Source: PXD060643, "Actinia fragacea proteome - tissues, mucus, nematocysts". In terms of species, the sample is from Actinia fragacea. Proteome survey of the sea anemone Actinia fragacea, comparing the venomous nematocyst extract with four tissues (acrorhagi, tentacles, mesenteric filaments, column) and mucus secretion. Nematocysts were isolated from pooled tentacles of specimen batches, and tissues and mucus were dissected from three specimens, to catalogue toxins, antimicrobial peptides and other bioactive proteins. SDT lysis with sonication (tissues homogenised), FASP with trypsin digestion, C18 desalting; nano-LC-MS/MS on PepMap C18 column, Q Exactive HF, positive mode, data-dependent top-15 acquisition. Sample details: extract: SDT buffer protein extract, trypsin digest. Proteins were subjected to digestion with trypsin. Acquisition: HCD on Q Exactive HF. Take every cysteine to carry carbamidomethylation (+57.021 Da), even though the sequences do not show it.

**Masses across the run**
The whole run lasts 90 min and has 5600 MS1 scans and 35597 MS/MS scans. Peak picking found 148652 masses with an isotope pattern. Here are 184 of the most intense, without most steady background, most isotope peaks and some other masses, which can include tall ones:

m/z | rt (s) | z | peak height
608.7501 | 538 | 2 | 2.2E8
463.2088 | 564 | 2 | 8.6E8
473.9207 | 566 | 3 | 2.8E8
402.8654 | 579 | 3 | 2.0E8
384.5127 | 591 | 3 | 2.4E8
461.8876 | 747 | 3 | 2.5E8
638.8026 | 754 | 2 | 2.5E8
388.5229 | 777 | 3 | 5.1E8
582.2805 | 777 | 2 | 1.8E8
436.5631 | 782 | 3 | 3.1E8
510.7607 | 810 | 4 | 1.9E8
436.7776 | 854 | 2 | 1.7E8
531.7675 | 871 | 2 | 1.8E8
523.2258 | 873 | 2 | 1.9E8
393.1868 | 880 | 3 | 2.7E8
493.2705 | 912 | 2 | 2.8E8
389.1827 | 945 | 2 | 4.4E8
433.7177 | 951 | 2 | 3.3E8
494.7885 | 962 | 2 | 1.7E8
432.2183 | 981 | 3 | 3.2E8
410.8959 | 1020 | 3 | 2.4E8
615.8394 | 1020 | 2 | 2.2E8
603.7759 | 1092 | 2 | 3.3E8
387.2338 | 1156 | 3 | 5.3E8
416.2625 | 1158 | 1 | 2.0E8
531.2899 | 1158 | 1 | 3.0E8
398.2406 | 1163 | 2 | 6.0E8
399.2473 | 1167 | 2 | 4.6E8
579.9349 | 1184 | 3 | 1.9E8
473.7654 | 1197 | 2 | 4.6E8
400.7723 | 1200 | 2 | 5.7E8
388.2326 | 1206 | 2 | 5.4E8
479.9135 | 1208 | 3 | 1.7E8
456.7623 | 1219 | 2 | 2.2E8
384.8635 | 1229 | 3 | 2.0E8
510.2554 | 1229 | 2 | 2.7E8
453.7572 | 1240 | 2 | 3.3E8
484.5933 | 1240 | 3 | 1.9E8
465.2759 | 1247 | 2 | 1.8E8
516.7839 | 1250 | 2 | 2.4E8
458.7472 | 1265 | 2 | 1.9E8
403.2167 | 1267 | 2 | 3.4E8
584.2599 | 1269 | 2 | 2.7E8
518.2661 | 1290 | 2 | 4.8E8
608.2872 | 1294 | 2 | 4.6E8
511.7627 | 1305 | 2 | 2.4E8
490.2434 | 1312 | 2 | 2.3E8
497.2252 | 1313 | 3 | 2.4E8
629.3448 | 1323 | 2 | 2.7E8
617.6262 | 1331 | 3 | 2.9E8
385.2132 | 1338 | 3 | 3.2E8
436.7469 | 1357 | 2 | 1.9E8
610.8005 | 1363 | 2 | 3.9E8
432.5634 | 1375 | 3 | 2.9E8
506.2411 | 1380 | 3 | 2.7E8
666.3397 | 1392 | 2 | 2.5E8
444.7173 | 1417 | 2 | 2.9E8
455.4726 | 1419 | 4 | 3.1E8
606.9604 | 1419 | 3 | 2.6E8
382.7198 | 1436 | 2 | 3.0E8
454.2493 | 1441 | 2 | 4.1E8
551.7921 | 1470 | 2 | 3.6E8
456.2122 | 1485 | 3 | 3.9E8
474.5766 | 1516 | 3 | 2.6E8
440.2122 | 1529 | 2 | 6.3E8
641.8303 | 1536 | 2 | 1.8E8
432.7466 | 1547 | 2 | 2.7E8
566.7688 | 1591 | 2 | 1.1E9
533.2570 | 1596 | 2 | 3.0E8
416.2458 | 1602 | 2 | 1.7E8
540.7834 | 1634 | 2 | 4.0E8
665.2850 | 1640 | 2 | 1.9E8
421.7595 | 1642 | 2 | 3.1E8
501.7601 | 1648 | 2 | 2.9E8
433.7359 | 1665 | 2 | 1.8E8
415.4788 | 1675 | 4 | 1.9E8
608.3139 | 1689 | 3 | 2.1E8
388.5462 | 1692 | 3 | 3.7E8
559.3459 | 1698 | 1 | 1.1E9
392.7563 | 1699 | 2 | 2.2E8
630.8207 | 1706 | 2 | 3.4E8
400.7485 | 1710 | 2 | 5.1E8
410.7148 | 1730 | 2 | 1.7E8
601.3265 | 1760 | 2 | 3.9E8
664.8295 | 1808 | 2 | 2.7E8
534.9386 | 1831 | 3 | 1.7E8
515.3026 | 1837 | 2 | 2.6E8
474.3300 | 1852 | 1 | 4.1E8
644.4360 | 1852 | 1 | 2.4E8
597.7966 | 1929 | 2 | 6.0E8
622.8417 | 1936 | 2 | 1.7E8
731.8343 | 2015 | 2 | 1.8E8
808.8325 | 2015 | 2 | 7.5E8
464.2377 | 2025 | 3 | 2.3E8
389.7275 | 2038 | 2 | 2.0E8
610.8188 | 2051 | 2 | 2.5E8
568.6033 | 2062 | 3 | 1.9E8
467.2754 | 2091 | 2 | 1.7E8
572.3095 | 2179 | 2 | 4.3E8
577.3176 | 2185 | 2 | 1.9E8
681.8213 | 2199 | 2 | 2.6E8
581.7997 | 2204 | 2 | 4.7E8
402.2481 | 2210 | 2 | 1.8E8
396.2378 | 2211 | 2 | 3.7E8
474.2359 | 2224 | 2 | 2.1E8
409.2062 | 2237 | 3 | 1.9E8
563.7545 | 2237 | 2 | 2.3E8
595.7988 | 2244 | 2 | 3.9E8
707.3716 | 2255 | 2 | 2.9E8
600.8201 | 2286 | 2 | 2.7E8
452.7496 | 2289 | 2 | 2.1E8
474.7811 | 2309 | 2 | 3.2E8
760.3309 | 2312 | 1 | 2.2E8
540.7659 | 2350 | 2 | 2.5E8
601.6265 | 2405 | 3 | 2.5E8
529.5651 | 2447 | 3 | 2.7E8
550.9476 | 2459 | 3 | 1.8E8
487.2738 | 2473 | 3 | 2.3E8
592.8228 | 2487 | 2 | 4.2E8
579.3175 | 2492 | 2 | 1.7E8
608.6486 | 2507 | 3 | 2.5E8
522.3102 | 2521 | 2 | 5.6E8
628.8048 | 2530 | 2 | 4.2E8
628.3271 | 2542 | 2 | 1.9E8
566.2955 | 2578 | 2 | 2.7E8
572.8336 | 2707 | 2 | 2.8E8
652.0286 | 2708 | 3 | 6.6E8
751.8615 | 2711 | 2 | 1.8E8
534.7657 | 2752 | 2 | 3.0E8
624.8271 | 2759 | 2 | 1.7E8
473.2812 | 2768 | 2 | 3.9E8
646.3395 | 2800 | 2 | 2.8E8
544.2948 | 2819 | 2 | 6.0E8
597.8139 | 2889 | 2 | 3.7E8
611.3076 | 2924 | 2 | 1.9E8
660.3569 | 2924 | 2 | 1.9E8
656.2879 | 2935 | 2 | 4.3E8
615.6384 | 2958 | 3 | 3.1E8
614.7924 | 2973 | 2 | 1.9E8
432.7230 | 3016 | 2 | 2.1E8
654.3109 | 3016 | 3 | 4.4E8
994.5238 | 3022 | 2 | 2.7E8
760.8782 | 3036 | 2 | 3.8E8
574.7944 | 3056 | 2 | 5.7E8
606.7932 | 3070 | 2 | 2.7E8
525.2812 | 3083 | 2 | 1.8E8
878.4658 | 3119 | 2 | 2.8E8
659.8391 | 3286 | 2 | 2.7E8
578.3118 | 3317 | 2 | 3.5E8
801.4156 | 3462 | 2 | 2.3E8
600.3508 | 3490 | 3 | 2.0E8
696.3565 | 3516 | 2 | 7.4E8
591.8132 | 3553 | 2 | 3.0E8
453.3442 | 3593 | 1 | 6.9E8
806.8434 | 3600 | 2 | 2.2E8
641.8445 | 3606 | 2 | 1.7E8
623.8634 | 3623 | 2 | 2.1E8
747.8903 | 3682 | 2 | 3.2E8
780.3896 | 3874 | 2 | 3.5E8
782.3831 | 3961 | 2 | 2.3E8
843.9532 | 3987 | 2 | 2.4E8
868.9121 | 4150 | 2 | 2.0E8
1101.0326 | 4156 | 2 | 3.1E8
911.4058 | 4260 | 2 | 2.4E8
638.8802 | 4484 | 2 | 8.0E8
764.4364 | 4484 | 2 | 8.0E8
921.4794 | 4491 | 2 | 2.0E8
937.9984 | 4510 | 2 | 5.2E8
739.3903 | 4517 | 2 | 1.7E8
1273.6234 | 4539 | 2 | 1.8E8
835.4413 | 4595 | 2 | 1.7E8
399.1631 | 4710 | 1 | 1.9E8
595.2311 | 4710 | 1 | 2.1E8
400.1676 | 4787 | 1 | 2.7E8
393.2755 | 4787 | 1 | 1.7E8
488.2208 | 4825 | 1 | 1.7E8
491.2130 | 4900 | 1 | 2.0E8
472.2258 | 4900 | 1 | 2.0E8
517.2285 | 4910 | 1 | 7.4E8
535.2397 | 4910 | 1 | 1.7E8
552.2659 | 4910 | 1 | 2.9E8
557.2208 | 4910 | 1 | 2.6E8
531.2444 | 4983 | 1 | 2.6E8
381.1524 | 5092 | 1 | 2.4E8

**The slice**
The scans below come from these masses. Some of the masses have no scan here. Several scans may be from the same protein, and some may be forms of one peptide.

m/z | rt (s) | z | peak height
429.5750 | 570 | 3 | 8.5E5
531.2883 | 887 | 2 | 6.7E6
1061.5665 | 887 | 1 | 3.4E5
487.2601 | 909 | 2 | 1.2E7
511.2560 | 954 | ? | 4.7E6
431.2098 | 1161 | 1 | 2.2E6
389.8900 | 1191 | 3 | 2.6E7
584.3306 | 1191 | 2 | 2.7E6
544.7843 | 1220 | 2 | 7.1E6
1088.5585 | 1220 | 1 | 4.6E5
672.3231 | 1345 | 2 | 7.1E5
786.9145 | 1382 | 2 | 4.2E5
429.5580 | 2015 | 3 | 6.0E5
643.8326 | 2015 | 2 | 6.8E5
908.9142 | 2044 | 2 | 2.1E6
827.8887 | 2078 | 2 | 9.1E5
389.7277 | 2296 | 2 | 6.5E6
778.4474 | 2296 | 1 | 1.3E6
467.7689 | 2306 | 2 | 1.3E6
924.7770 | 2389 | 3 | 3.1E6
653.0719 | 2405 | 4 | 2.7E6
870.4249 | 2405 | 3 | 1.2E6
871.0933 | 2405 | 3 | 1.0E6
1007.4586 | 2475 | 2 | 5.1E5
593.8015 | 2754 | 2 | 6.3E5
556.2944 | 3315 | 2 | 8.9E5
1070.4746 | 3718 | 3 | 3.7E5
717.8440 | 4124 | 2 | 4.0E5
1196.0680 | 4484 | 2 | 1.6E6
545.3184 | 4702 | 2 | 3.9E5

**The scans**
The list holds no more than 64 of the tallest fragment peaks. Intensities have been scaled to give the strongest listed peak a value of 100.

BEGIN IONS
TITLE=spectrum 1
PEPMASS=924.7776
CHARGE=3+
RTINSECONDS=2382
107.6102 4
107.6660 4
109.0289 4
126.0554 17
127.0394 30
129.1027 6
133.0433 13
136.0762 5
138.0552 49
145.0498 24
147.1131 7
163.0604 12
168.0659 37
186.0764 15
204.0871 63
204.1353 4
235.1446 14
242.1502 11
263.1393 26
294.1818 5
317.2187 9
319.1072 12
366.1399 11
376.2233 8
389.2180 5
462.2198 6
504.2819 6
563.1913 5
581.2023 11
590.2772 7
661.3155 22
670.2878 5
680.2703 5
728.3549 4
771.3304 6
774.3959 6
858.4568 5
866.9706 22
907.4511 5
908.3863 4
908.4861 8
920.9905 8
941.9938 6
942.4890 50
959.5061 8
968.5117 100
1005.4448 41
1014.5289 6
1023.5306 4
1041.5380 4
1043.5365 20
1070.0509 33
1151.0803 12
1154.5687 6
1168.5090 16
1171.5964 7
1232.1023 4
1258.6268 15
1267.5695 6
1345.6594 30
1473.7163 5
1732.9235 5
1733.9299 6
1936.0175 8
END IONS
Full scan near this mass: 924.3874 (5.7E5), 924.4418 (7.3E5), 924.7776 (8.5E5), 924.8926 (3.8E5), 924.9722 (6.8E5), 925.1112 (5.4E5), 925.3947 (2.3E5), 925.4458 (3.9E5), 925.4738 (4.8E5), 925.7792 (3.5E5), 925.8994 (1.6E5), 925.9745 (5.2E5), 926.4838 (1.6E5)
Ion assignments: y1 +K 147.1131, y2 +G 204.1353, y3 +L 317.2187, b3 +LFQ 389.2180, y1-H2O 129.1027, oxonium HexNAc fragment 138.0552, oxonium HexNAc-2H2O 168.0659, oxonium HexNAc-H2O 186.0764, oxonium HexNAc 204.0871, oxonium HexHexNAc 366.1399, Y0++ 866.9706, Y1++ 968.5117, Y1+Fuc++ 1041.5380, Y2++ 1070.0509, Y3++ 1151.0803, Y4++ 1232.1023, Y0 1732.9235, Y1 1936.0175, Y0 isotope 1733.9299
First choice: LFQVDHSKN[Glycan:HexNAc2Hex3Fuc1]FSILGK at M+1
P(correct): 0.90

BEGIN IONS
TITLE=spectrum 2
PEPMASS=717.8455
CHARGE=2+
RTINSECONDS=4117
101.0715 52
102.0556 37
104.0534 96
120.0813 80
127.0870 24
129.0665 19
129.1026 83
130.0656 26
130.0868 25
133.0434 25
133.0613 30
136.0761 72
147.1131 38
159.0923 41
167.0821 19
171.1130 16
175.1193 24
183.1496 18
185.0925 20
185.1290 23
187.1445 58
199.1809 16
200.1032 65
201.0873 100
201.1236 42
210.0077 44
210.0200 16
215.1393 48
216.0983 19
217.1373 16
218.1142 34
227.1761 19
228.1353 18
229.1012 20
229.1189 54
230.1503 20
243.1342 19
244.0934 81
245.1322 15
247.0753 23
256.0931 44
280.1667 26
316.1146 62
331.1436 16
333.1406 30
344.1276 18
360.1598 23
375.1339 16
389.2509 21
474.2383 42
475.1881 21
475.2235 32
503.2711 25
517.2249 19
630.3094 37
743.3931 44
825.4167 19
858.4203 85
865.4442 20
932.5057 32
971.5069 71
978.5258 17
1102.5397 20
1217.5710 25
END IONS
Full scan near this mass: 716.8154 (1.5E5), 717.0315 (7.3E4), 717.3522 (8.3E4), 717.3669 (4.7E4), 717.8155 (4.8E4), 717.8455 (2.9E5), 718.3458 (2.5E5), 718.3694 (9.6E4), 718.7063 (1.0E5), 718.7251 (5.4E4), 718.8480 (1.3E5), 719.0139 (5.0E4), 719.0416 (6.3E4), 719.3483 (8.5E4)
Ion assignments: y2 +QA 218.1142, y3 +D 333.1406, b2 +TK 230.1503, b5 +GDD 517.2249, b6 +L 630.3094, b7 +L 743.3931, b8 +D 858.4203, b9 +L 971.5069, b10 +M 1102.5397, b11 +D 1217.5710, y2-H2O 200.1032, y2-NH3 201.0873, y3-NH3 316.1146, int. DLM 360.1598, int. MDQ 375.1339, int. DLMD 475.1881, Imm-Q 101.0715, Imm-M 104.0534
First choice: TKGDDLLDLMDQA
P(correct): 0.99

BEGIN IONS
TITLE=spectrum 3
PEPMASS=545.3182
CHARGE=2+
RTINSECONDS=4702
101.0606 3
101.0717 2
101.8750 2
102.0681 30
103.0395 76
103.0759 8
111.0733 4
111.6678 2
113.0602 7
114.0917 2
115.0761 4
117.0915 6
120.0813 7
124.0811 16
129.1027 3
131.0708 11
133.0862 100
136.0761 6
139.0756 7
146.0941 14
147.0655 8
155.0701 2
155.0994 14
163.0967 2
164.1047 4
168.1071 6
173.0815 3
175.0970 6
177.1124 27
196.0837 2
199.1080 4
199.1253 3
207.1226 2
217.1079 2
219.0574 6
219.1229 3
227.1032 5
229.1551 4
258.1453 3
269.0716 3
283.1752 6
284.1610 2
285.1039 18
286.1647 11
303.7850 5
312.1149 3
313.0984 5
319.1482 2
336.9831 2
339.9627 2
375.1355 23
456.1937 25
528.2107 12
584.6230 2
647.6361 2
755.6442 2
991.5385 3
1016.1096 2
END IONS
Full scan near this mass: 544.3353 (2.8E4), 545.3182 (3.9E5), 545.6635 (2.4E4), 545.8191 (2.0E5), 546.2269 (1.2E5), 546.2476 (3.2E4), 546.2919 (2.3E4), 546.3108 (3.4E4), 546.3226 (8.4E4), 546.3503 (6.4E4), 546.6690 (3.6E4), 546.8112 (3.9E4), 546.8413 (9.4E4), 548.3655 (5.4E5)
Ion assignments: nothing assigned
First choice: unknown

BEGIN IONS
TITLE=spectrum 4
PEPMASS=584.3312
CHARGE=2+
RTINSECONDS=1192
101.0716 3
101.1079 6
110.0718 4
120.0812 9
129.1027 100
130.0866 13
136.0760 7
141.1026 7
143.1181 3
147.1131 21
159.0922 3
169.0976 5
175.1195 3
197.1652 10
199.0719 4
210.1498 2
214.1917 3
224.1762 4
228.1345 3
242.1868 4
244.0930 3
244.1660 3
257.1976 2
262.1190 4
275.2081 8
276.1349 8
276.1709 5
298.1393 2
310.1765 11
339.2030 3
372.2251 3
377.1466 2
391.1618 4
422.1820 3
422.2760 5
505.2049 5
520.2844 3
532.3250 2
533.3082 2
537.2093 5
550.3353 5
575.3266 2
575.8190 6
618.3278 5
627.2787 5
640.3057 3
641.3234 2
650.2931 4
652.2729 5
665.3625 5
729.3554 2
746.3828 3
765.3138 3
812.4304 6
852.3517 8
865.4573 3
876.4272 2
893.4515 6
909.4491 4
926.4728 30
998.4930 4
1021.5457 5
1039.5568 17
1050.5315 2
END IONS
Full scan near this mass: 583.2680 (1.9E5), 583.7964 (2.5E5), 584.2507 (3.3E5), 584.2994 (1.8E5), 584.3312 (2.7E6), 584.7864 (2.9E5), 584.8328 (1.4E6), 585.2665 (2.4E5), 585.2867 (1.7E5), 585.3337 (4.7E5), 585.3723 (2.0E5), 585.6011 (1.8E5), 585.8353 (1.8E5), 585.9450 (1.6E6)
Ion assignments: y1 +K 147.1131, y2 +K 275.2081, y3 +F 422.2760, y4 +Q 550.3353, y5 +D 665.3625, y6 +F 812.4304, y7 +N 926.4728, y8 +I 1039.5568, y8++ 520.2844, b2 +KI 242.1868, b5 +NFD 618.3278, b6 +Q 746.3828, b7 +F 893.4515, b8 +K 1021.5457, y1-H2O 129.1027, y1-NH3 130.0866, y2-H2O 257.1976, y4-H2O 532.3250, y4-NH3 533.3082, y7-NH3 909.4491, b2-H2O 224.1762, b3-NH3 339.2030, b6-NH3 729.3554, b7-NH3 876.4272, a1 101.1079, a2 214.1917, a7 865.4573, prec-H2O++ 575.3266, prec-NH3++ 575.8190, int. IN 228.1345, int. DQ 244.0930, int. NF 262.1190, int. QF 276.1349, int. FK 276.1709, int. NFD 377.1466, int. FDQ 391.1618, int. NFDQ 505.2049, Imm-Q 101.0716, Imm-F 120.0812
First choice: KINFDQFKK
P(correct): 0.99

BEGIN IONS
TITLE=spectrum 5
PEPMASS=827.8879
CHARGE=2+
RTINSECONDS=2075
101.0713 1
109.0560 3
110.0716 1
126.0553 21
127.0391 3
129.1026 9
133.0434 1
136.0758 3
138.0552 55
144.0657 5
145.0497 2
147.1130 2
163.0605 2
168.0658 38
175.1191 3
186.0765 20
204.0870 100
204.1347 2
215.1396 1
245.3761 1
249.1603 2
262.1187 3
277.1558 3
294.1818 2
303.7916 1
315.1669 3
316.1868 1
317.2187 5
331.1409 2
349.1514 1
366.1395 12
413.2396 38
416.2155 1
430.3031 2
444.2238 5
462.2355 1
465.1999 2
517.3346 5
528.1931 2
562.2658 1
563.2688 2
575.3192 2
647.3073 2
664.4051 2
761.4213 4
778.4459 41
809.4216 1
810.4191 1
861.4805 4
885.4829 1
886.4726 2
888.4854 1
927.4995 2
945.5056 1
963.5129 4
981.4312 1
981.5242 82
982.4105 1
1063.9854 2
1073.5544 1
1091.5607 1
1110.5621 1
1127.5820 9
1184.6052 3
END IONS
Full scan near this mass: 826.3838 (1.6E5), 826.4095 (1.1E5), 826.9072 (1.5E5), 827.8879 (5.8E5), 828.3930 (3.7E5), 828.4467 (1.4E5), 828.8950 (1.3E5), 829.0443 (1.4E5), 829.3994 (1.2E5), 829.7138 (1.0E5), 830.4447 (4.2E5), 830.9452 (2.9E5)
Ion assignments: y1 +K 147.1130, y2 +G 204.1347, y3 +L 317.2187, y4 +I 430.3031, y5 +S 517.3346, y6 +F 664.4051, b2 +NF 262.1187, b3 +S 349.1514, b4 +I 462.2355, b5 +L 575.3192, y1-H2O 129.1026, b3-H2O 331.1409, b4-H2O 444.2238, oxonium HexNAc fragment 138.0552, oxonium HexNAc fragment 144.0657, oxonium HexNAc-2H2O 168.0658, oxonium HexNAc-H2O 186.0765, oxonium HexNAc 204.0870, oxonium HexHexNAc 366.1395, oxonium Hex2HexNAc 528.1931, Y0 778.4459, Y1 981.5242, Y1+Fuc 1127.5820, Y2 1184.6052
First choice: N[Glycan:HexNAc2Hex2Fuc1]FSILGK
P(correct): 0.90

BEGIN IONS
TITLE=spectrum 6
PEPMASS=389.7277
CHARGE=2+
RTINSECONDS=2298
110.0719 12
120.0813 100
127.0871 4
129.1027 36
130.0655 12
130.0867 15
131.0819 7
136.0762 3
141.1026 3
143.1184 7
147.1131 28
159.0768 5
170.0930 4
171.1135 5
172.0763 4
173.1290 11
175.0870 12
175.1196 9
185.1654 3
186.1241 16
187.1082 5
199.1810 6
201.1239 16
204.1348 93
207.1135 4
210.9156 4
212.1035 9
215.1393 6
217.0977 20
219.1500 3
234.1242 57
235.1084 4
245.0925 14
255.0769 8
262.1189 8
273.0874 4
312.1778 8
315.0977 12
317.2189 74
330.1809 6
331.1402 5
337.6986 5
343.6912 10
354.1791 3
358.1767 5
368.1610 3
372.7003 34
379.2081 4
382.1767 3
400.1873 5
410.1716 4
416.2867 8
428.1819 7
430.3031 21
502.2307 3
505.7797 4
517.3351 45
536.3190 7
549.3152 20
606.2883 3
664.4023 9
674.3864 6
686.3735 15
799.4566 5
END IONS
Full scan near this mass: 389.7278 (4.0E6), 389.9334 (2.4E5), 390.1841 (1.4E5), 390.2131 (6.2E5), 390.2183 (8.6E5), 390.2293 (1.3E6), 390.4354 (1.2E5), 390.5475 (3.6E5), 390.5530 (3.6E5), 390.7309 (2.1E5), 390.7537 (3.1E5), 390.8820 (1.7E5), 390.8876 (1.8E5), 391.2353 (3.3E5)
Ion assignments: y1 +K 147.1131, y2 +G 204.1348, y3 +L 317.2189, y4 +I 430.3031, y5 +S 517.3351, y6 +F 664.4023, b2 +NF 262.1189, y1-H2O 129.1027, y1-NH3 130.0867, y2-H2O 186.1241, y2-NH3 187.1082, b2-NH3 245.0925, b3-H2O 331.1402, a2 234.1242, int. LG-CO 143.1184, int. LG 171.1135, int. SI-CO 173.1290, int. SI 201.1239, int. FS-CO 207.1135, int. FS-H2O 217.0977, int. FS 235.1084, Imm-F 120.0813
First choice: NFSILGK
P(correct): 0.99
Another precursor seems to contribute: TGPNLHGLFGR [z=3] - b2 159.0768, y1 175.1196, y3 379.2081, y5 549.3152, y6 686.3735, y7 799.4566

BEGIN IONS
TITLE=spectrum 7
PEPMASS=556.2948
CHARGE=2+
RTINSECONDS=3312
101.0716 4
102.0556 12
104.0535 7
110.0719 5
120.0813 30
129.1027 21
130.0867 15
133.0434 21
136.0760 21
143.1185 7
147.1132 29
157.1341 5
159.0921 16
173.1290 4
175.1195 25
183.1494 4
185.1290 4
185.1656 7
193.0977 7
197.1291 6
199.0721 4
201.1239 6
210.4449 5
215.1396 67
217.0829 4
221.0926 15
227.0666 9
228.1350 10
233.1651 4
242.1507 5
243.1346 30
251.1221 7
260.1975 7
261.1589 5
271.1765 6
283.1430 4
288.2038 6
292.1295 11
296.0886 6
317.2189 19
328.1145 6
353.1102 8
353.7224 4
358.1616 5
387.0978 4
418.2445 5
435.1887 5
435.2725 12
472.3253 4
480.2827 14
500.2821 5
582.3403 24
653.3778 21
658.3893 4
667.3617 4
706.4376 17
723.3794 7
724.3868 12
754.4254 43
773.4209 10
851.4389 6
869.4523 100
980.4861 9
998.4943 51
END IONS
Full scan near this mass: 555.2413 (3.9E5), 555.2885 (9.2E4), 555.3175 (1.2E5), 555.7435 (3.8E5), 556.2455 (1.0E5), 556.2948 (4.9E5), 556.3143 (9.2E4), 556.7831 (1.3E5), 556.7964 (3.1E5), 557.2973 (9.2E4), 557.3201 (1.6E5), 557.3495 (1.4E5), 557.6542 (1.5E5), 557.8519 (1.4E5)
Ion assignments: y1 +R 175.1195, y2 +L 288.2038, y3 +F 435.2725, y4 +F 582.3403, y5 +A 653.3778, y6 +T 754.4254, y7 +D 869.4523, y8 +E 998.4943, b2 +IE 243.1346, b3 +D 358.1616, y2-NH3 271.1765, y3-NH3 418.2445, y7-H2O 851.4389, y8-H2O 980.4861, a2 215.1396, int. DT-H2O 199.0721, int. DT 217.0829, int. FL-CO 233.1651, int. FL 261.1589, int. DTAF 435.1887, Imm-E 102.0556, Imm-F 120.0813
First choice: IEDTAFFLR
P(correct): 0.99

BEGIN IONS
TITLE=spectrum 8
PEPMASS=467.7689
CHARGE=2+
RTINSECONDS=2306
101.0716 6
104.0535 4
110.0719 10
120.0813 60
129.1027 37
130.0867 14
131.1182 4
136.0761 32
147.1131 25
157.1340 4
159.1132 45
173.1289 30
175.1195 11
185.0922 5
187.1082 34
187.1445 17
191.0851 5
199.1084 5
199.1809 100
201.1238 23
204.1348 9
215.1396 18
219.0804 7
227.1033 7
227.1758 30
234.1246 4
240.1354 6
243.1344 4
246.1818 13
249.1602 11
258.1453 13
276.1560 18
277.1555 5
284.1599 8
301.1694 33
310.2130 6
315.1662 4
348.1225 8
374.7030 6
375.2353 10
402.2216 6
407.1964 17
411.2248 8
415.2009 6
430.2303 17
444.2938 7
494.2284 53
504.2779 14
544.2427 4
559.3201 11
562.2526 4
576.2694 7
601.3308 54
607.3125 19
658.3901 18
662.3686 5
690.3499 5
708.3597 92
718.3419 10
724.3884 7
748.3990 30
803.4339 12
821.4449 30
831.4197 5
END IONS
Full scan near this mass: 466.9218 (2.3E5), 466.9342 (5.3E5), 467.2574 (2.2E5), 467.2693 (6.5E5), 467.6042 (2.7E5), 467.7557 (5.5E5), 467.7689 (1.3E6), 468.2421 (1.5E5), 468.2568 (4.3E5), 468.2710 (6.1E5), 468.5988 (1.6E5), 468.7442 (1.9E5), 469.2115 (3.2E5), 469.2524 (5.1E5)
Ion assignments: y1 +K 147.1131, y2 +E 276.1560, y3 +M 407.1964, y4 +S 494.2284, y5 +I 607.3125, y6 +T 708.3597, y7 +L 821.4449, y7++ 411.2248, b2 +LL 227.1758, y1-H2O 129.1027, y1-NH3 130.0867, y2-H2O 258.1453, y6-H2O 690.3499, y7-H2O 803.4339, y7-H2O++ 402.2216, b3-H2O 310.2130, a2 199.1809, int. SME 348.1225, Imm-M 104.0535
First choice: LLTISMEK
P(correct): 0.99

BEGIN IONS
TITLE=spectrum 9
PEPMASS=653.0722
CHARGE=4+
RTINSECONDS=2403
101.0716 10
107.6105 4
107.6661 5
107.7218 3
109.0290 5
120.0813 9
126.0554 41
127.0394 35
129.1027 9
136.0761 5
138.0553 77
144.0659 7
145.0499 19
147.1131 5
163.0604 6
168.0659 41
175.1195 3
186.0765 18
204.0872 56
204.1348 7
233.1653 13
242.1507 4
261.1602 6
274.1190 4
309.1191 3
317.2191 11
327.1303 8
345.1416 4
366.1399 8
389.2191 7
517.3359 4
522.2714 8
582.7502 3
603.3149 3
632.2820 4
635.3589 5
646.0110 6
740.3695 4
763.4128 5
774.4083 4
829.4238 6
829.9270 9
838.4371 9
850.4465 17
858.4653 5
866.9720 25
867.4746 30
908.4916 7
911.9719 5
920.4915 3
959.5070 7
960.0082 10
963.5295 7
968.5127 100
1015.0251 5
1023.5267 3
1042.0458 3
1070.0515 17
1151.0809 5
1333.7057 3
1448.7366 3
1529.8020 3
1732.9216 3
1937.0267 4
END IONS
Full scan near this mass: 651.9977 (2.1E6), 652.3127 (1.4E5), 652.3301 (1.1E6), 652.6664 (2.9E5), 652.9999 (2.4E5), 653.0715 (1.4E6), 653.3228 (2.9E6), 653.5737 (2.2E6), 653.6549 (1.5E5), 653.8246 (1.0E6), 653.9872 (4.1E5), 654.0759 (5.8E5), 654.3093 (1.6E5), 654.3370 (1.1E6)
Ion assignments: y1 +K 147.1131, y2 +G 204.1348, y3 +L 317.2191, y5 +SI 517.3359, b2 +LF 261.1602, b3 +Q 389.2191, b5 +VD 603.3149, b6 +H 740.3695, b13 1529.8020, y1-H2O 129.1027, a2 233.1653, oxonium HexNAc fragment 138.0553, oxonium HexNAc fragment 144.0659, oxonium HexNAc-2H2O 168.0659, oxonium HexNAc-H2O 186.0765, oxonium HexNAc 204.0872, oxonium HexHexNAc 366.1399, Y1+++ 646.0110, Y0++ 866.9720, Y1++ 968.5127, Y2++ 1070.0515, Y3++ 1151.0809, Imm-Q 101.0716, Imm-F 120.0813, Y0++ isotope 867.4746
First choice: LFQVDHSKN[Glycan:HexNAc2Hex2Fuc1]FSILGK
P(correct): 0.90

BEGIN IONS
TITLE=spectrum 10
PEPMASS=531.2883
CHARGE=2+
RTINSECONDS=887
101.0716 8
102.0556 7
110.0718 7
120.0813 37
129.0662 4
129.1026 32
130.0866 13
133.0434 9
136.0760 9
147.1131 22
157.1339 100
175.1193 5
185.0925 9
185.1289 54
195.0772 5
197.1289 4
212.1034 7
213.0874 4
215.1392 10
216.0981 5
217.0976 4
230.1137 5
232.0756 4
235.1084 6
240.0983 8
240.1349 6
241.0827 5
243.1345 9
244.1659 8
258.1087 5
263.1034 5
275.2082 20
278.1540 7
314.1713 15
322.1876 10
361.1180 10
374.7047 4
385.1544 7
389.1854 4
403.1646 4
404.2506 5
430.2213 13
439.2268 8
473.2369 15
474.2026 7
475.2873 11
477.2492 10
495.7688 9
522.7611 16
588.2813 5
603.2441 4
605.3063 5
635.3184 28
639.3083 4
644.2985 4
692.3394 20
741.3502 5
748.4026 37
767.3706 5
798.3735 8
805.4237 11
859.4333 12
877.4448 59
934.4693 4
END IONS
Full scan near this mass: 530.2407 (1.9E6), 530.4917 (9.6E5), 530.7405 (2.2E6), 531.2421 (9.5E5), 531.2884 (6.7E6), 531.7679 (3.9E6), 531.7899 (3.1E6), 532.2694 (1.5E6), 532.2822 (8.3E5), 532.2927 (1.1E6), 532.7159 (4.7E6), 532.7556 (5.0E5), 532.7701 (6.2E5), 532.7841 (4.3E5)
Ion assignments: y1 +K 147.1131, y2 +K 275.2082, y3 +E 404.2506, y4 +A 475.2873, y5 +C 635.3184, y6 +L 748.4026, y6++ 374.7047, y7 +E 877.4448, y7++ 439.2268, y8++ +L 495.7688, b2 +AL 185.1289, b3 +E 314.1713, y1-H2O 129.1026, y1-NH3 130.0866, y7-H2O 859.4333, y7-H2O++ 430.2213, a2 157.1339, int. LE-CO 215.1392, int. CA 232.0756, int. LE 243.1345, int. CAE 361.1180, int. ELC-H2O 385.1544, int. ELC 403.1646, int. ELCA 474.2026, Imm-E 102.0556, Imm-C(cam) 133.0434
First choice: ALELCAEKK
P(correct): 0.99

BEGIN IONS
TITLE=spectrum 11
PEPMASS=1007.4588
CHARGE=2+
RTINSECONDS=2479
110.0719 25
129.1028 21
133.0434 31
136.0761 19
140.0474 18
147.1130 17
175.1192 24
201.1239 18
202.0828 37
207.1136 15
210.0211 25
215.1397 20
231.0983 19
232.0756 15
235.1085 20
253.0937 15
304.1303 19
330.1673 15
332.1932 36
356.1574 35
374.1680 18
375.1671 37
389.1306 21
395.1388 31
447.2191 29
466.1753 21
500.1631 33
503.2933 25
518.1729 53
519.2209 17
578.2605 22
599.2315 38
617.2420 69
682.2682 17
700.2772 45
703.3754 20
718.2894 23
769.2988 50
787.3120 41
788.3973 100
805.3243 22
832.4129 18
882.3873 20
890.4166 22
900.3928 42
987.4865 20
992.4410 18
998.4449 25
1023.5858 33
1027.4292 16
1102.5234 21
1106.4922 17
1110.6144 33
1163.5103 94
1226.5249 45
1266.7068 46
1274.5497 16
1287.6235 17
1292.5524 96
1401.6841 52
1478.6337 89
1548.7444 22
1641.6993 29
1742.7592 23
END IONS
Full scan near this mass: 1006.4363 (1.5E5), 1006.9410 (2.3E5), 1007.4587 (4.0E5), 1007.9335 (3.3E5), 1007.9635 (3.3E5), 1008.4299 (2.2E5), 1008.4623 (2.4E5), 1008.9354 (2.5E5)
Ion assignments: y1 +K 147.1130, y3 +NA 332.1932, y4 +D 447.2191, y5 +M 578.2605, y7 +PL 788.3973, y9 +AQ 987.4865, y10 +D 1102.5234, y12 +GK 1287.6235, y14 +GG 1401.6841, y15 +F 1548.7444, y17++ +CA 890.4166, b2 +SF 235.1085, b3 +C 395.1388, b4 +A 466.1753, b10 1027.4292, b12 +AQ 1226.5249, y1-H2O 129.1028, y2-NH3 201.1239, a2 207.1136, Imm-C(cam) 133.0434
First choice: SFCAFGGGKDAQPLMDNAK
P(correct): 0.90

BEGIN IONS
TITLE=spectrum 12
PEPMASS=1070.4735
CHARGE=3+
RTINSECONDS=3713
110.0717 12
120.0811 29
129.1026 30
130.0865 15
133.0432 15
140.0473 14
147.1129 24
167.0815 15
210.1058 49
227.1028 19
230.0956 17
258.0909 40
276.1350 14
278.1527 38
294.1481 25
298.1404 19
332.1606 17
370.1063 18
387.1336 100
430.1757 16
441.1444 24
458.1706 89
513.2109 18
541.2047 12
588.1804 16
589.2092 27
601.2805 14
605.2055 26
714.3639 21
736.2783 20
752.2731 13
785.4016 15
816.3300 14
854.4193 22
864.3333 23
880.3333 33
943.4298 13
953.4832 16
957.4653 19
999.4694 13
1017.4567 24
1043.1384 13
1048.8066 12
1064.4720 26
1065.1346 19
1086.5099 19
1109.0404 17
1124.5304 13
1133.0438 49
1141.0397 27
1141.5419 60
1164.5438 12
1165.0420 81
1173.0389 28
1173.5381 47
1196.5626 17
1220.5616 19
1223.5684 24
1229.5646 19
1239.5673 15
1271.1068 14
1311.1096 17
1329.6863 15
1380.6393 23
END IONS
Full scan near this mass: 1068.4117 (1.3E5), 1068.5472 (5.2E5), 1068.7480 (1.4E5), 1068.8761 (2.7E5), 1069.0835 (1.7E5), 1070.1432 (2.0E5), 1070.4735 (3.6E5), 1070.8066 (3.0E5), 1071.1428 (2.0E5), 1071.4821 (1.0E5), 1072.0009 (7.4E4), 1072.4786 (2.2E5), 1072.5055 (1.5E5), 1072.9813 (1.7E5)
Ion assignments: nothing assigned
First choice: not identified

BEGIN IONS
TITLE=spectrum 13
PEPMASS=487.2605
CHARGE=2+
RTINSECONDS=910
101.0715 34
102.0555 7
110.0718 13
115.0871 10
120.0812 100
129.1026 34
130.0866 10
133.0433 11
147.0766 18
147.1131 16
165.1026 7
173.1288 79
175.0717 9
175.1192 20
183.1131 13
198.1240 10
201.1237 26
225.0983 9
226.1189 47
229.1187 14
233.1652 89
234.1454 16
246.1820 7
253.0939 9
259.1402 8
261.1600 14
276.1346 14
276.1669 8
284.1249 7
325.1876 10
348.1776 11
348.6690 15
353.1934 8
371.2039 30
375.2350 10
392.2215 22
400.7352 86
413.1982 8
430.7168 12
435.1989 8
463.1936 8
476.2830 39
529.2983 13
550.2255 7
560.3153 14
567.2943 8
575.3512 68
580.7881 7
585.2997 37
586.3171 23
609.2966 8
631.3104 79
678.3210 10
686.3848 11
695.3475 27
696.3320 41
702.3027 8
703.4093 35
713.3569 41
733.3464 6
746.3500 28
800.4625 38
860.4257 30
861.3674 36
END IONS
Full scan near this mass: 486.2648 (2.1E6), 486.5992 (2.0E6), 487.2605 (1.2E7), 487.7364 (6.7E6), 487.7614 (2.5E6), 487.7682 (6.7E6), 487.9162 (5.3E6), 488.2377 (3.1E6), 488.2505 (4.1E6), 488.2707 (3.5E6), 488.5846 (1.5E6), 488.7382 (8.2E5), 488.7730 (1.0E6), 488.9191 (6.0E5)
Ion assignments: y1 +K 147.1131, y2 +S 234.1454, y3 +H 371.2039, y5 +VD 585.2997, y6 +Q 713.3569, y7 +F 860.4257, y7++ 430.7168, b2 +LF 261.1600, y1-H2O 129.1026, y1-NH3 130.0866, y3-H2O 353.1934, y5-H2O 567.2943, y6-H2O 695.3475, y6-NH3 696.3320, y6-H2O++ 348.1776, y6-NH3++ 348.6690, a2 233.1652, Imm-Q 101.0715, Imm-H 110.0718, Imm-F 120.0812
First choice: LFQVDHSK
P(correct): 0.95

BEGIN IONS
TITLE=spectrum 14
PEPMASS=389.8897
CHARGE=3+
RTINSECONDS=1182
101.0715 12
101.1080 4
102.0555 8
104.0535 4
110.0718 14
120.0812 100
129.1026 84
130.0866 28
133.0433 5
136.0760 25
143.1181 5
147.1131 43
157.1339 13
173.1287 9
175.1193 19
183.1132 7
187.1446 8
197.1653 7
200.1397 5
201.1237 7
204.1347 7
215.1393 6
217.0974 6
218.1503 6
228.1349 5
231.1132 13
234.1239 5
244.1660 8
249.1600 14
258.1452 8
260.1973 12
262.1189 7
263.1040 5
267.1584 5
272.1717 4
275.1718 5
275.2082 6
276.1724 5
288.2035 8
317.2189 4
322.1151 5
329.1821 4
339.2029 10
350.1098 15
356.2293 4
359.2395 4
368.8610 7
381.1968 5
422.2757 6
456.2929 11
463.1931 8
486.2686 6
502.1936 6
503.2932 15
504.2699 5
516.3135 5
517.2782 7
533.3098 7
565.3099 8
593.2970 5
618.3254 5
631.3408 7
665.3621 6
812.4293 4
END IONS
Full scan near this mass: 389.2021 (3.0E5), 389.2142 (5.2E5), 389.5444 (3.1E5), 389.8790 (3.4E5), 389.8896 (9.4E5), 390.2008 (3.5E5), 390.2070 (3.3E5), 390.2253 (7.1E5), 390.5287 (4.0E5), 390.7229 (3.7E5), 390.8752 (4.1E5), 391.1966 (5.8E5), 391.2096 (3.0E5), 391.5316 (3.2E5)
Same neutral mass as scan 4, in a different charge state and at about the same time. The peaks in common include scan 4's b5, y1, y2, y3, y5 and y6.
Ion assignments: y1 +K 147.1131, y2 +K 275.2082, y3 +F 422.2757, y5 +DQ 665.3621, y6 +F 812.4293, b3 +KIN 356.2293, b4 +F 503.2932, b5 +D 618.3254, y1-H2O 129.1026, y1-NH3 130.0866, y4-NH3 533.3098, y4-NH3++ 267.1584, b3-NH3 339.2029, b4-NH3 486.2686, a1 101.1080, Imm-Q 101.0715, Imm-F 120.0812
First choice: KINFDQFKK
P(correct): 0.99

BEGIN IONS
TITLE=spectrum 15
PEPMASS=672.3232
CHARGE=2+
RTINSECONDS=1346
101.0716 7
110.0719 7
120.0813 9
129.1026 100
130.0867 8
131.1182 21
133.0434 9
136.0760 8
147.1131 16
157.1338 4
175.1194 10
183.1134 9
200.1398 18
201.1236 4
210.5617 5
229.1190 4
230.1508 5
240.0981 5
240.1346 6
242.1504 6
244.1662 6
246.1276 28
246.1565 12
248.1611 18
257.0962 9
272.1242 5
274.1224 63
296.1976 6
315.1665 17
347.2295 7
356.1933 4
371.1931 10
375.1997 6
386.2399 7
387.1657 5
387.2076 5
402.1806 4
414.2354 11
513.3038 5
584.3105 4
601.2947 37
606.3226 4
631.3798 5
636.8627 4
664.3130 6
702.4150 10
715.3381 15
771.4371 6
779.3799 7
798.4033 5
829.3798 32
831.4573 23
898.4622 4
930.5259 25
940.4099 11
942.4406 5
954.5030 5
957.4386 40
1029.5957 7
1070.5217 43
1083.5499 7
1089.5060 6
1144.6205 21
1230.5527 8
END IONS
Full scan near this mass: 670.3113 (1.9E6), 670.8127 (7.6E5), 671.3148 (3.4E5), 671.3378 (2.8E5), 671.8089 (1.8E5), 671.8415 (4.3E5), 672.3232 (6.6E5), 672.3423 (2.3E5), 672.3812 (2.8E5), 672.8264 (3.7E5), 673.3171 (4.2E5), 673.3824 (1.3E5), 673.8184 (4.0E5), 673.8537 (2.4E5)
Ion assignments: y1 +R 175.1194, y2 +A 246.1565, y3 +E 375.1997, y5 +PE 601.2947, y6 +N 715.3381, y7 +N 829.3798, y8 +Q 957.4386, y9 +I 1070.5217, y10 +C 1230.5527, b2 +IC 274.1224, b3 +I 387.2076, y8-NH3 940.4099, a2 246.1276, int. IQN 356.1933, int. CIQ 402.1806, Imm-Q 101.0716, Imm-C(cam) 133.0434
First choice: ICIQNNPEEAR
P(correct): 0.99

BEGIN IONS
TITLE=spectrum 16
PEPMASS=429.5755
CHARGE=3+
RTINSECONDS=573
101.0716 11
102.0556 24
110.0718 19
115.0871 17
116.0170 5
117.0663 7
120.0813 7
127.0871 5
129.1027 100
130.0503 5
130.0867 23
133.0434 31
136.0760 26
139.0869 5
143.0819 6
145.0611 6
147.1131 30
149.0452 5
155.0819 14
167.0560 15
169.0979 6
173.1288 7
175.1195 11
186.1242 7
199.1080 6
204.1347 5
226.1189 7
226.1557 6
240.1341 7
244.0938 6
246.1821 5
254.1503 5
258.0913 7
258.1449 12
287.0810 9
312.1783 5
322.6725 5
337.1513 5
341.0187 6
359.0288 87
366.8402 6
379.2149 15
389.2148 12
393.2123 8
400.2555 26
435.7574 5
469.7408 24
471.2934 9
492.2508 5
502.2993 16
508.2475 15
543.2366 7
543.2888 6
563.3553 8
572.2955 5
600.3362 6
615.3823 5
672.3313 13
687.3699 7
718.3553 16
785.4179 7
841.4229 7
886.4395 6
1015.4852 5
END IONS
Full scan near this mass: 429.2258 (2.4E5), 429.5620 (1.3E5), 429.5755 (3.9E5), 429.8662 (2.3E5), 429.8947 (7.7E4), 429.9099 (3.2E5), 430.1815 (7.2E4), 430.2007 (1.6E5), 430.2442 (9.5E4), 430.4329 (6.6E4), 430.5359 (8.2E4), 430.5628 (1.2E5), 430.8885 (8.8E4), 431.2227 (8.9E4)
Ion assignments: y1 +K 147.1131, y3 +NQ 389.2148, y4 +L 502.2993, y5 +L 615.3823, b4 543.2888, b5 +E 672.3313, b6 +L 785.4179, b6++ 393.2123, y1-H2O 129.1027, y1-NH3 130.0867, y2-NH3 258.1449, Imm-Q 101.0716, Imm-E 102.0556
First choice: RKEEELLNQK
P(correct): 0.90

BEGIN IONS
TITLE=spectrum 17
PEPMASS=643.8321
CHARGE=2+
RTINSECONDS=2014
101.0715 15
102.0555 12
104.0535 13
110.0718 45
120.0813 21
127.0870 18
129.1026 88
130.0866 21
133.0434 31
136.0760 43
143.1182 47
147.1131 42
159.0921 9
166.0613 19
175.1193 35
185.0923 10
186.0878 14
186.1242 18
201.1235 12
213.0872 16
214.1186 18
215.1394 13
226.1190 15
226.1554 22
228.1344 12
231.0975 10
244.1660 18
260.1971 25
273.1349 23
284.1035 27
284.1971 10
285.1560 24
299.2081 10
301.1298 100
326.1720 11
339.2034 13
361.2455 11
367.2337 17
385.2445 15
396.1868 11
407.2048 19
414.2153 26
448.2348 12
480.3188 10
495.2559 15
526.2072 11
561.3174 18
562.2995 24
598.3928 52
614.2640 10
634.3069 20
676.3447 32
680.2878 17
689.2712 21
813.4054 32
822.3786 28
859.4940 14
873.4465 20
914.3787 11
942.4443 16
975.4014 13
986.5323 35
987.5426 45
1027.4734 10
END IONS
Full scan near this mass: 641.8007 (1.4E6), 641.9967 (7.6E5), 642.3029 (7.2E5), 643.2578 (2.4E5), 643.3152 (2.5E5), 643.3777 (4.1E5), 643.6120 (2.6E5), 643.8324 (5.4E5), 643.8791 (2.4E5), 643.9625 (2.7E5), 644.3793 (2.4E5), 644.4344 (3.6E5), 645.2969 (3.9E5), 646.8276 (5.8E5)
Ion assignments: y1 +K 147.1131, y2 +L 260.1971, y5 +PQL 598.3928, y7 +CD 873.4465, y8 +I 986.5323, y9++ +H 562.2995, b2 +YH 301.1298, b3 +I 414.2153, b5 +CD 689.2712, b7 +PQ 914.3787, b8 +L 1027.4734, y1-H2O 129.1026, y1-NH3 130.0866, a2 273.1349, int. PQL 339.2034, int. HICD 526.2072, Imm-Q 101.0715, Imm-H 110.0718, Imm-C(cam) 133.0434, Imm-Y 136.0760
First choice: YHICDPQLLK
P(correct): 0.99

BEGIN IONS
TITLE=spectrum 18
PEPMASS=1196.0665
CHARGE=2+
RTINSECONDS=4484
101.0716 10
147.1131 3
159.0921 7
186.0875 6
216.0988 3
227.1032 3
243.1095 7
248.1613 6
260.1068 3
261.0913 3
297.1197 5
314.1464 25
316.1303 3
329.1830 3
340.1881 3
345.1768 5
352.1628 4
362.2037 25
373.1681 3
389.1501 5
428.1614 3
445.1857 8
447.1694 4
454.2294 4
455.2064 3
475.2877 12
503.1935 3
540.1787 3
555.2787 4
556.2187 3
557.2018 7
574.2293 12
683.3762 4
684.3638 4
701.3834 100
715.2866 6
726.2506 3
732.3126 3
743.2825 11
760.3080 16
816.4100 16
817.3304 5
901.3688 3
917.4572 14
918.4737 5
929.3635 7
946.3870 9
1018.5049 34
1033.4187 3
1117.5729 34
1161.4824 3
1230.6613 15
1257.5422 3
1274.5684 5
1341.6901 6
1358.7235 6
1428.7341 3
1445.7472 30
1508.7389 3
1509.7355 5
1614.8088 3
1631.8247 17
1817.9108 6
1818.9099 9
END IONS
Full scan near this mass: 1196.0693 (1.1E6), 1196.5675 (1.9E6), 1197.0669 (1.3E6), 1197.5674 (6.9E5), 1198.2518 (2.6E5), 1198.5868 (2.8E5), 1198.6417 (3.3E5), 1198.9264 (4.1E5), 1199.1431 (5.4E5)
Ion assignments: y1 +K 147.1131, y2 +T 248.1613, y3 +N 362.2037, y4 +I 475.2877, y6 +PE 701.3834, y7 +D 816.4100, y8 +T 917.4572, y9 +T 1018.5049, y10 +V 1117.5729, y11 +I 1230.6613, y12 +Q 1358.7235, y13 +S 1445.7472, y14 +W 1631.8247, y15 +W 1817.9108, b2 +AN 186.0875, b3 +Q 314.1464, b4 +M 445.1857, b5 +E 574.2293, b6 +W 760.3080, b7 +W 946.3870, b8 +S 1033.4187, b9 +Q 1161.4824, b10 +I 1274.5684, y3-NH3 345.1768, y6-H2O 683.3762, y12-NH3 1341.6901, y13-NH3 1428.7341, y14-NH3 1614.8088, b3-NH3 297.1197, b4-NH3 428.1614, b5-H2O 556.2187, b5-NH3 557.2018, b6-NH3 743.2825, b7-NH3 929.3635, b10-NH3 1257.5422, a6 732.3126, int. SQ 216.0988, int. PE 227.1032, int. NQ 243.1095, int. QM 260.1068, int. ME 261.0913, int. EW 316.1303, int. SQI 329.1830, int. PEI 340.1881, int. WW 373.1681, int. QME 389.1501, int. MEW 447.1694, int. PEIN 454.2294, int. NQME 503.1935, int. PEINT 555.2787, Imm-Q 101.0716, Imm-W 159.0921, y15 isotope 1818.9099
First choice: ANQMEWWSQIVTTDPEINTK
P(correct): 0.99

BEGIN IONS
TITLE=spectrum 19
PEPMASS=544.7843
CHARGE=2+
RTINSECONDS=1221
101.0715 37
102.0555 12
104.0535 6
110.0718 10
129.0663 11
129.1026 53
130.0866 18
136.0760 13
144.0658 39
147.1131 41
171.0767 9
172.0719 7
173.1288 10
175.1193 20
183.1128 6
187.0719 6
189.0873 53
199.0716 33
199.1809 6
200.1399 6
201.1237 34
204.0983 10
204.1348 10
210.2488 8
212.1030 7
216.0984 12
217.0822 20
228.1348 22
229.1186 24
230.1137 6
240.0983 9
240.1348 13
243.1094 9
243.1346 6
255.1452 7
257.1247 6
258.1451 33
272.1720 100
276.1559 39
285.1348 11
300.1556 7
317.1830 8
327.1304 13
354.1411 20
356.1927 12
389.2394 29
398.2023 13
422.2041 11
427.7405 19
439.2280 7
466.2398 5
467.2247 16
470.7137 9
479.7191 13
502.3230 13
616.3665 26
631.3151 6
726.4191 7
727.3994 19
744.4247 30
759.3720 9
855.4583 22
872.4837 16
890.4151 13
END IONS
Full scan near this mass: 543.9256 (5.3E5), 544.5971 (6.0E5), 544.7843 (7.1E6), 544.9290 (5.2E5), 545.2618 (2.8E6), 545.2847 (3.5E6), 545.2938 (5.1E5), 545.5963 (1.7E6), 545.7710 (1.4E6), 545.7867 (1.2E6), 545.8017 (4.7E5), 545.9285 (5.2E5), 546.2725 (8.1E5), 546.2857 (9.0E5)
Ion assignments: y1 +K 147.1131, y2 +E 276.1559, y3 +I 389.2394, y4 +L 502.3230, y5 +N 616.3665, y6 +Q 744.4247, y7 +Q 872.4837, b2 +DT 217.0822, y1-H2O 129.1026, y1-NH3 130.0866, y2-H2O 258.1451, y6-H2O 726.4191, y6-NH3 727.3994, y7-NH3 855.4583, y7-H2O++ 427.7405, b2-H2O 199.0716, b3-H2O 327.1304, a2 189.0873, int. QNL 356.1927, Imm-Q 101.0715, Imm-E 102.0555
First choice: DTQQNLIEK
P(correct): 0.99

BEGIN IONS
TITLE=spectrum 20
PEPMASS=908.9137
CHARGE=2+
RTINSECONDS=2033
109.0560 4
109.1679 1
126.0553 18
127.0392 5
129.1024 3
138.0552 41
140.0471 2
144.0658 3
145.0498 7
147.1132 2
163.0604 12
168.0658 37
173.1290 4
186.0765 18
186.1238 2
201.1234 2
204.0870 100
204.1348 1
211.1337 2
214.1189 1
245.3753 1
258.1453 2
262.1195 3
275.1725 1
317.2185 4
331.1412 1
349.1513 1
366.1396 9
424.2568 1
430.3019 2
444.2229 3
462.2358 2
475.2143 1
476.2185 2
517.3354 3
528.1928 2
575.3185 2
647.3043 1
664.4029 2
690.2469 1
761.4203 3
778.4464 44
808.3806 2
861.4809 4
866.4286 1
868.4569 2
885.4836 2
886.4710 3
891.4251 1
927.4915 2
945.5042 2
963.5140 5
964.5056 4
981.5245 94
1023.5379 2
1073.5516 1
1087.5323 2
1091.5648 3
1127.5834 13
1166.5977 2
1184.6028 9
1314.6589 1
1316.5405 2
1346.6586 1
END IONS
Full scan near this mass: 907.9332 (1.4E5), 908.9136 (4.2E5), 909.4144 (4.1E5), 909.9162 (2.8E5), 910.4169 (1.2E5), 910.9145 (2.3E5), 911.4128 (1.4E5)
Ion assignments: y1 +K 147.1132, y2 +G 204.1348, y3 +L 317.2185, y4 +I 430.3019, y5 +S 517.3354, y6 +F 664.4029, b2 +NF 262.1195, b3 +S 349.1513, b4 +I 462.2358, b5 +L 575.3185, y1-H2O 129.1024, y2-H2O 186.1238, b3-H2O 331.1412, b4-H2O 444.2229, oxonium HexNAc fragment 138.0552, oxonium HexNAc fragment 144.0658, oxonium HexNAc-2H2O 168.0658, oxonium HexNAc-H2O 186.0765, oxonium HexNAc 204.0870, oxonium HexHexNAc 366.1396, oxonium Hex2HexNAc 528.1928, Y0 778.4464, Y1 981.5245, Y1+Fuc 1127.5834, Y2 1184.6028, Y3 1346.6586, int. SI-CO 173.1290, int. SI 201.1234
First choice: N[Glycan:HexNAc2Hex3Fuc1]FSILGK
P(correct): 0.90

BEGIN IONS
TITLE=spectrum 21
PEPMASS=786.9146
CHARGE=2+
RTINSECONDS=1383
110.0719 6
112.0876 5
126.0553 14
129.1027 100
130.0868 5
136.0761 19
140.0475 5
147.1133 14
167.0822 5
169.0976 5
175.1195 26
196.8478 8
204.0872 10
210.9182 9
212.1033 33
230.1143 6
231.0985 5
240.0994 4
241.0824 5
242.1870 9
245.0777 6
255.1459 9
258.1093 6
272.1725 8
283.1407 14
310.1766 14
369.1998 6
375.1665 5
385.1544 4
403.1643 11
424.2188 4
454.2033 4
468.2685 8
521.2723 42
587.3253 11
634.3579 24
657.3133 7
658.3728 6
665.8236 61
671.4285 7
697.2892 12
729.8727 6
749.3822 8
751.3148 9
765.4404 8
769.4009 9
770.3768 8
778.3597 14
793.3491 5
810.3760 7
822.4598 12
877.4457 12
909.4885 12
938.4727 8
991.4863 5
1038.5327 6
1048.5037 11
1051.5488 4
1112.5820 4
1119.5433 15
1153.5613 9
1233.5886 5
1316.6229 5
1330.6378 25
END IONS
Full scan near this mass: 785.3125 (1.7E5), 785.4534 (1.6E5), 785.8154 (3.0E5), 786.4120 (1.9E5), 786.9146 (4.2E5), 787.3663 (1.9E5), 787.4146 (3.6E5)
Ion assignments: y1 +K 147.1133, y2 +Y 310.1766, y3 +N 424.2188, y4 +P 521.2723, y5 +L 634.3579, y6 +D 749.3822, y8 +GA 877.4457, y9 +N 991.4863, y10 +G 1048.5037, y11 +A 1119.5433, y12 +N 1233.5886, y13 +P 1330.6378, y13++ 665.8236, y14++ +K 729.8727, b2 +LK 242.1870, b10 938.4727, b11 +L 1051.5488, y1-H2O 129.1027, y1-NH3 130.0868, y13-NH3++ 657.3133, int. PNA 283.1407, int. PNY 375.1665, int. PNAGN 454.2033, Imm-Y 136.0761
First choice: LKPNAGNGADLPNYK at M+1
P(correct): 0.99

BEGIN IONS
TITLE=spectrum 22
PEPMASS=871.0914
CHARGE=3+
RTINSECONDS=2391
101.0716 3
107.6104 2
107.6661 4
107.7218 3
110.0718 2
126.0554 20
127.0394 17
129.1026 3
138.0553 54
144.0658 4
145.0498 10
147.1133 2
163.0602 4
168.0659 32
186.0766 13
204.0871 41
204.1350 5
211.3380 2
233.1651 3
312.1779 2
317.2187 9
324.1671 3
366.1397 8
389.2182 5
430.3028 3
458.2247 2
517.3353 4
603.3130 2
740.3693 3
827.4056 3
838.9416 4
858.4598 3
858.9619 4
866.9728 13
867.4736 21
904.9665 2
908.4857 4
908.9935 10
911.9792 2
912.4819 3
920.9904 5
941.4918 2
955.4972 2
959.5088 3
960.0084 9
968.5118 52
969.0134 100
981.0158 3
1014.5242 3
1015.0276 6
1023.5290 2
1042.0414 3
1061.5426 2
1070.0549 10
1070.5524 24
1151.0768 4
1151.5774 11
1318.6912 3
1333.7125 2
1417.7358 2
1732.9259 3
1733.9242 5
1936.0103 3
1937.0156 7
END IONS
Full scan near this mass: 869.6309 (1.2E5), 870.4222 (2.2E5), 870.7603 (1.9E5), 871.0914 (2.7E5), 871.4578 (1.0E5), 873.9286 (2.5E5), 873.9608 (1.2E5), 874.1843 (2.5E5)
Ion assignments: y1 +K 147.1133, y2 +G 204.1350, y3 +L 317.2187, y4 +I 430.3028, y5 +S 517.3353, b3 +LFQ 389.2182, b5 +VD 603.3130, b6 +H 740.3693, b7 +S 827.4056, b8 +K 955.4972, y1-H2O 129.1026, a2 233.1651, oxonium HexNAc fragment 138.0553, oxonium HexNAc fragment 144.0658, oxonium HexNAc-2H2O 168.0659, oxonium HexNAc-H2O 186.0766, oxonium HexNAc 204.0871, oxonium HexHexNAc 366.1397, Y0++ 866.9728, Y1++ 968.5118, Y2++ 1070.0549, Y3++ 1151.0768, Y0 1732.9259, Y1 1936.0103, Imm-Q 101.0716, Imm-H 110.0718, Y0++ isotope 867.4736, Y1++ isotope 969.0134, Y2++ isotope 1070.5524, Y3++ isotope 1151.5774, Y0 isotope 1733.9242, Y1 isotope 1937.0156
First choice: LFQVDHSKN[Glycan:HexNAc2Hex2Fuc1]FSILGK at M+2
P(correct): 0.90

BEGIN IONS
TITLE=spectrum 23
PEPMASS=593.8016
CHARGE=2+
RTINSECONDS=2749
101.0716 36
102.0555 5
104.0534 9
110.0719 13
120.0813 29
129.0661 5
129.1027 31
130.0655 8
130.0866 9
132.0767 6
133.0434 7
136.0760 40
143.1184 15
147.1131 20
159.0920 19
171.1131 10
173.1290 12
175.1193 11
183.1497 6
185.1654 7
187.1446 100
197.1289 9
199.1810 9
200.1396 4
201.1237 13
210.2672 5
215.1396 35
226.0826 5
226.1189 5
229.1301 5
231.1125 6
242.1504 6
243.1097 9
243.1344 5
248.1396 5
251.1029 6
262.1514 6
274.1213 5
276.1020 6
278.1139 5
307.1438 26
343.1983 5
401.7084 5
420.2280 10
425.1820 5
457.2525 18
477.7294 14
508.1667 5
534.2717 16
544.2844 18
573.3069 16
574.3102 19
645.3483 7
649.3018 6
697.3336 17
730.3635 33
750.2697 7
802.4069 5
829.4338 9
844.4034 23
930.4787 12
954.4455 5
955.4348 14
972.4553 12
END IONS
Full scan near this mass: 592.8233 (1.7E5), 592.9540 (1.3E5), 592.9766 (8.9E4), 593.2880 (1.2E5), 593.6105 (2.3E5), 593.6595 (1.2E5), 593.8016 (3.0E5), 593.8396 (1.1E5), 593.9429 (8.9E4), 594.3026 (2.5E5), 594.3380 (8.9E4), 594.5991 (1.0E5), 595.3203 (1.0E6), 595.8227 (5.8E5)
Ion assignments: y1 +K 147.1131, y2 +C 307.1438, y3 +L 420.2280, y4 +N 534.2717, y5 +Y 697.3336, y6 +F 844.4034, y7 +Q 972.4553, b2 +TL 215.1396, b3 +Q 343.1983, y1-H2O 129.1027, y1-NH3 130.0866, y7-NH3 955.4348, b2-H2O 197.1289, a2 187.1446, int. LQ 242.1504, int. LC 274.1213, int. YN 278.1139, int. FYN 425.1820, Imm-Q 101.0716, Imm-F 120.0813, Imm-C(cam) 133.0434, Imm-Y 136.0760
First choice: TLQFYNLCK
P(correct): 0.99

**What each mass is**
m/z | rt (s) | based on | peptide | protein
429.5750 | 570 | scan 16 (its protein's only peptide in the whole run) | RKEEELLNQK | Intersectin-1-like isoform X1 (A0A6P8HF09) (rests on one peptide)
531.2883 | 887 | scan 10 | ALELCAEKK | Tubulin polymerization-promoting protein family member 2-like (A0A6P8I5G1)
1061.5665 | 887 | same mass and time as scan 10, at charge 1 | ALELCAEKK | Tubulin polymerization-promoting protein family member 2-like (A0A6P8I5G1)
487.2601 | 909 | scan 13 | LFQVDHSK | Mammalian ependymin-related protein 1-like (A0A6P8I695)
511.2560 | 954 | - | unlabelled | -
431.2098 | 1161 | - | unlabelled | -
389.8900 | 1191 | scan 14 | KINFDQFKK | Tubulin polymerization-promoting protein family member 2-like (A0A6P8I5G1)
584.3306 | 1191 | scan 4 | KINFDQFKK | Tubulin polymerization-promoting protein family member 2-like (A0A6P8I5G1)
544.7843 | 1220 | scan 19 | DTQQNLIEK | DBH-like monooxygenase protein 2 homolog (A0A6P8HF57)
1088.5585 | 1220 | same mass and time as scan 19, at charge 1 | DTQQNLIEK | DBH-like monooxygenase protein 2 homolog (A0A6P8HF57)
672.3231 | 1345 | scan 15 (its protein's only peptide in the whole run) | ICIQNNPEEAR | Cleavage stimulation factor subunit 2-like (A0A6P8H9K7) (rests on one peptide)
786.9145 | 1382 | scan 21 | LKPNAGNGADLPNYK at M+1 | Nuclear migration protein nudC (A0A6P8HF53)
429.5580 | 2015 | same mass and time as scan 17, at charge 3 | YHICDPQLLK | Upstream activation factor subunit spp27-like (A0A6P8IQ06)
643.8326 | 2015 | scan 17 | YHICDPQLLK | Upstream activation factor subunit spp27-like (A0A6P8IQ06)
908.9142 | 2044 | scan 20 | N[Glycan:HexNAc2Hex3Fuc1]FSILGK | Mammalian ependymin-related protein 1-like (A0A6P8I695)
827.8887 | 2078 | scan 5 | N[Glycan:HexNAc2Hex2Fuc1]FSILGK | Mammalian ependymin-related protein 1-like (A0A6P8I695)
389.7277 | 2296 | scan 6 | NFSILGK | Mammalian ependymin-related protein 1-like (A0A6P8I695)
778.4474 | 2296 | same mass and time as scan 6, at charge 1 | NFSILGK | Mammalian ependymin-related protein 1-like (A0A6P8I695)
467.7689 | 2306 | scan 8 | LLTISMEK | Nuclear migration protein nudC (A0A6P8HF53)
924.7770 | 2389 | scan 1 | LFQVDHSKN[Glycan:HexNAc2Hex3Fuc1]FSILGK at M+1 | Mammalian ependymin-related protein 1-like (A0A6P8I695)
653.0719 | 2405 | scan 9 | LFQVDHSKN[Glycan:HexNAc2Hex2Fuc1]FSILGK | Mammalian ependymin-related protein 1-like (A0A6P8I695)
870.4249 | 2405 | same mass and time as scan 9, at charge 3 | LFQVDHSKN[Glycan:HexNAc2Hex2Fuc1]FSILGK | Mammalian ependymin-related protein 1-like (A0A6P8I695)
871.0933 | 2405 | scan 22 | LFQVDHSKN[Glycan:HexNAc2Hex2Fuc1]FSILGK at M+2 | Mammalian ependymin-related protein 1-like (A0A6P8I695)
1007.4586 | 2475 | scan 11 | SFCAFGGGKDAQPLMDNAK | Tubulin polymerization-promoting protein family member 2-like (A0A6P8I5G1)
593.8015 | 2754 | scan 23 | TLQFYNLCK | Uncharacterized protein LOC116288338 (A0A6P8H3M4)
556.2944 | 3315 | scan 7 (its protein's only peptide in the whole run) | IEDTAFFLR | Hemicentin-2-like (A0A6P8IN86) (rests on one peptide)
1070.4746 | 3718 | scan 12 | unlabelled | -
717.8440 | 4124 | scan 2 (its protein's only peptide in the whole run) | TKGDDLLDLMDQA | Protein OSCP1-like (A0A6P8IR72) (rests on one peptide)
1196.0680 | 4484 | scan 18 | ANQMEWWSQIVTTDPEINTK | Nuclear migration protein nudC (A0A6P8HF53)
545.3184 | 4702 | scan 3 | unlabelled | -

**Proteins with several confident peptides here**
- Scans 1, 5, 6, 9, 13, 20 and 22: 3 peptides of Mammalian ependymin-related protein 1-like (LOC116299581, A0A6P8I695, Actinia tenebrosa). These scans cover residues 32-46 of its 209 residues.
- Scans 4, 10, 11 and 14: 3 peptides of Tubulin polymerization-promoting protein family member 2-like (LOC116298759, A0A6P8I5G1, Actinia tenebrosa). These scans cover residues 12-30 and 66-83 of its 171 residues.
- Scans 8, 18 and 21: 3 peptides of Nuclear migration protein nudC (LOC116291333, A0A6P8HF53, Actinia tenebrosa). These scans cover residues 151-165 and 231-258 of its 322 residues.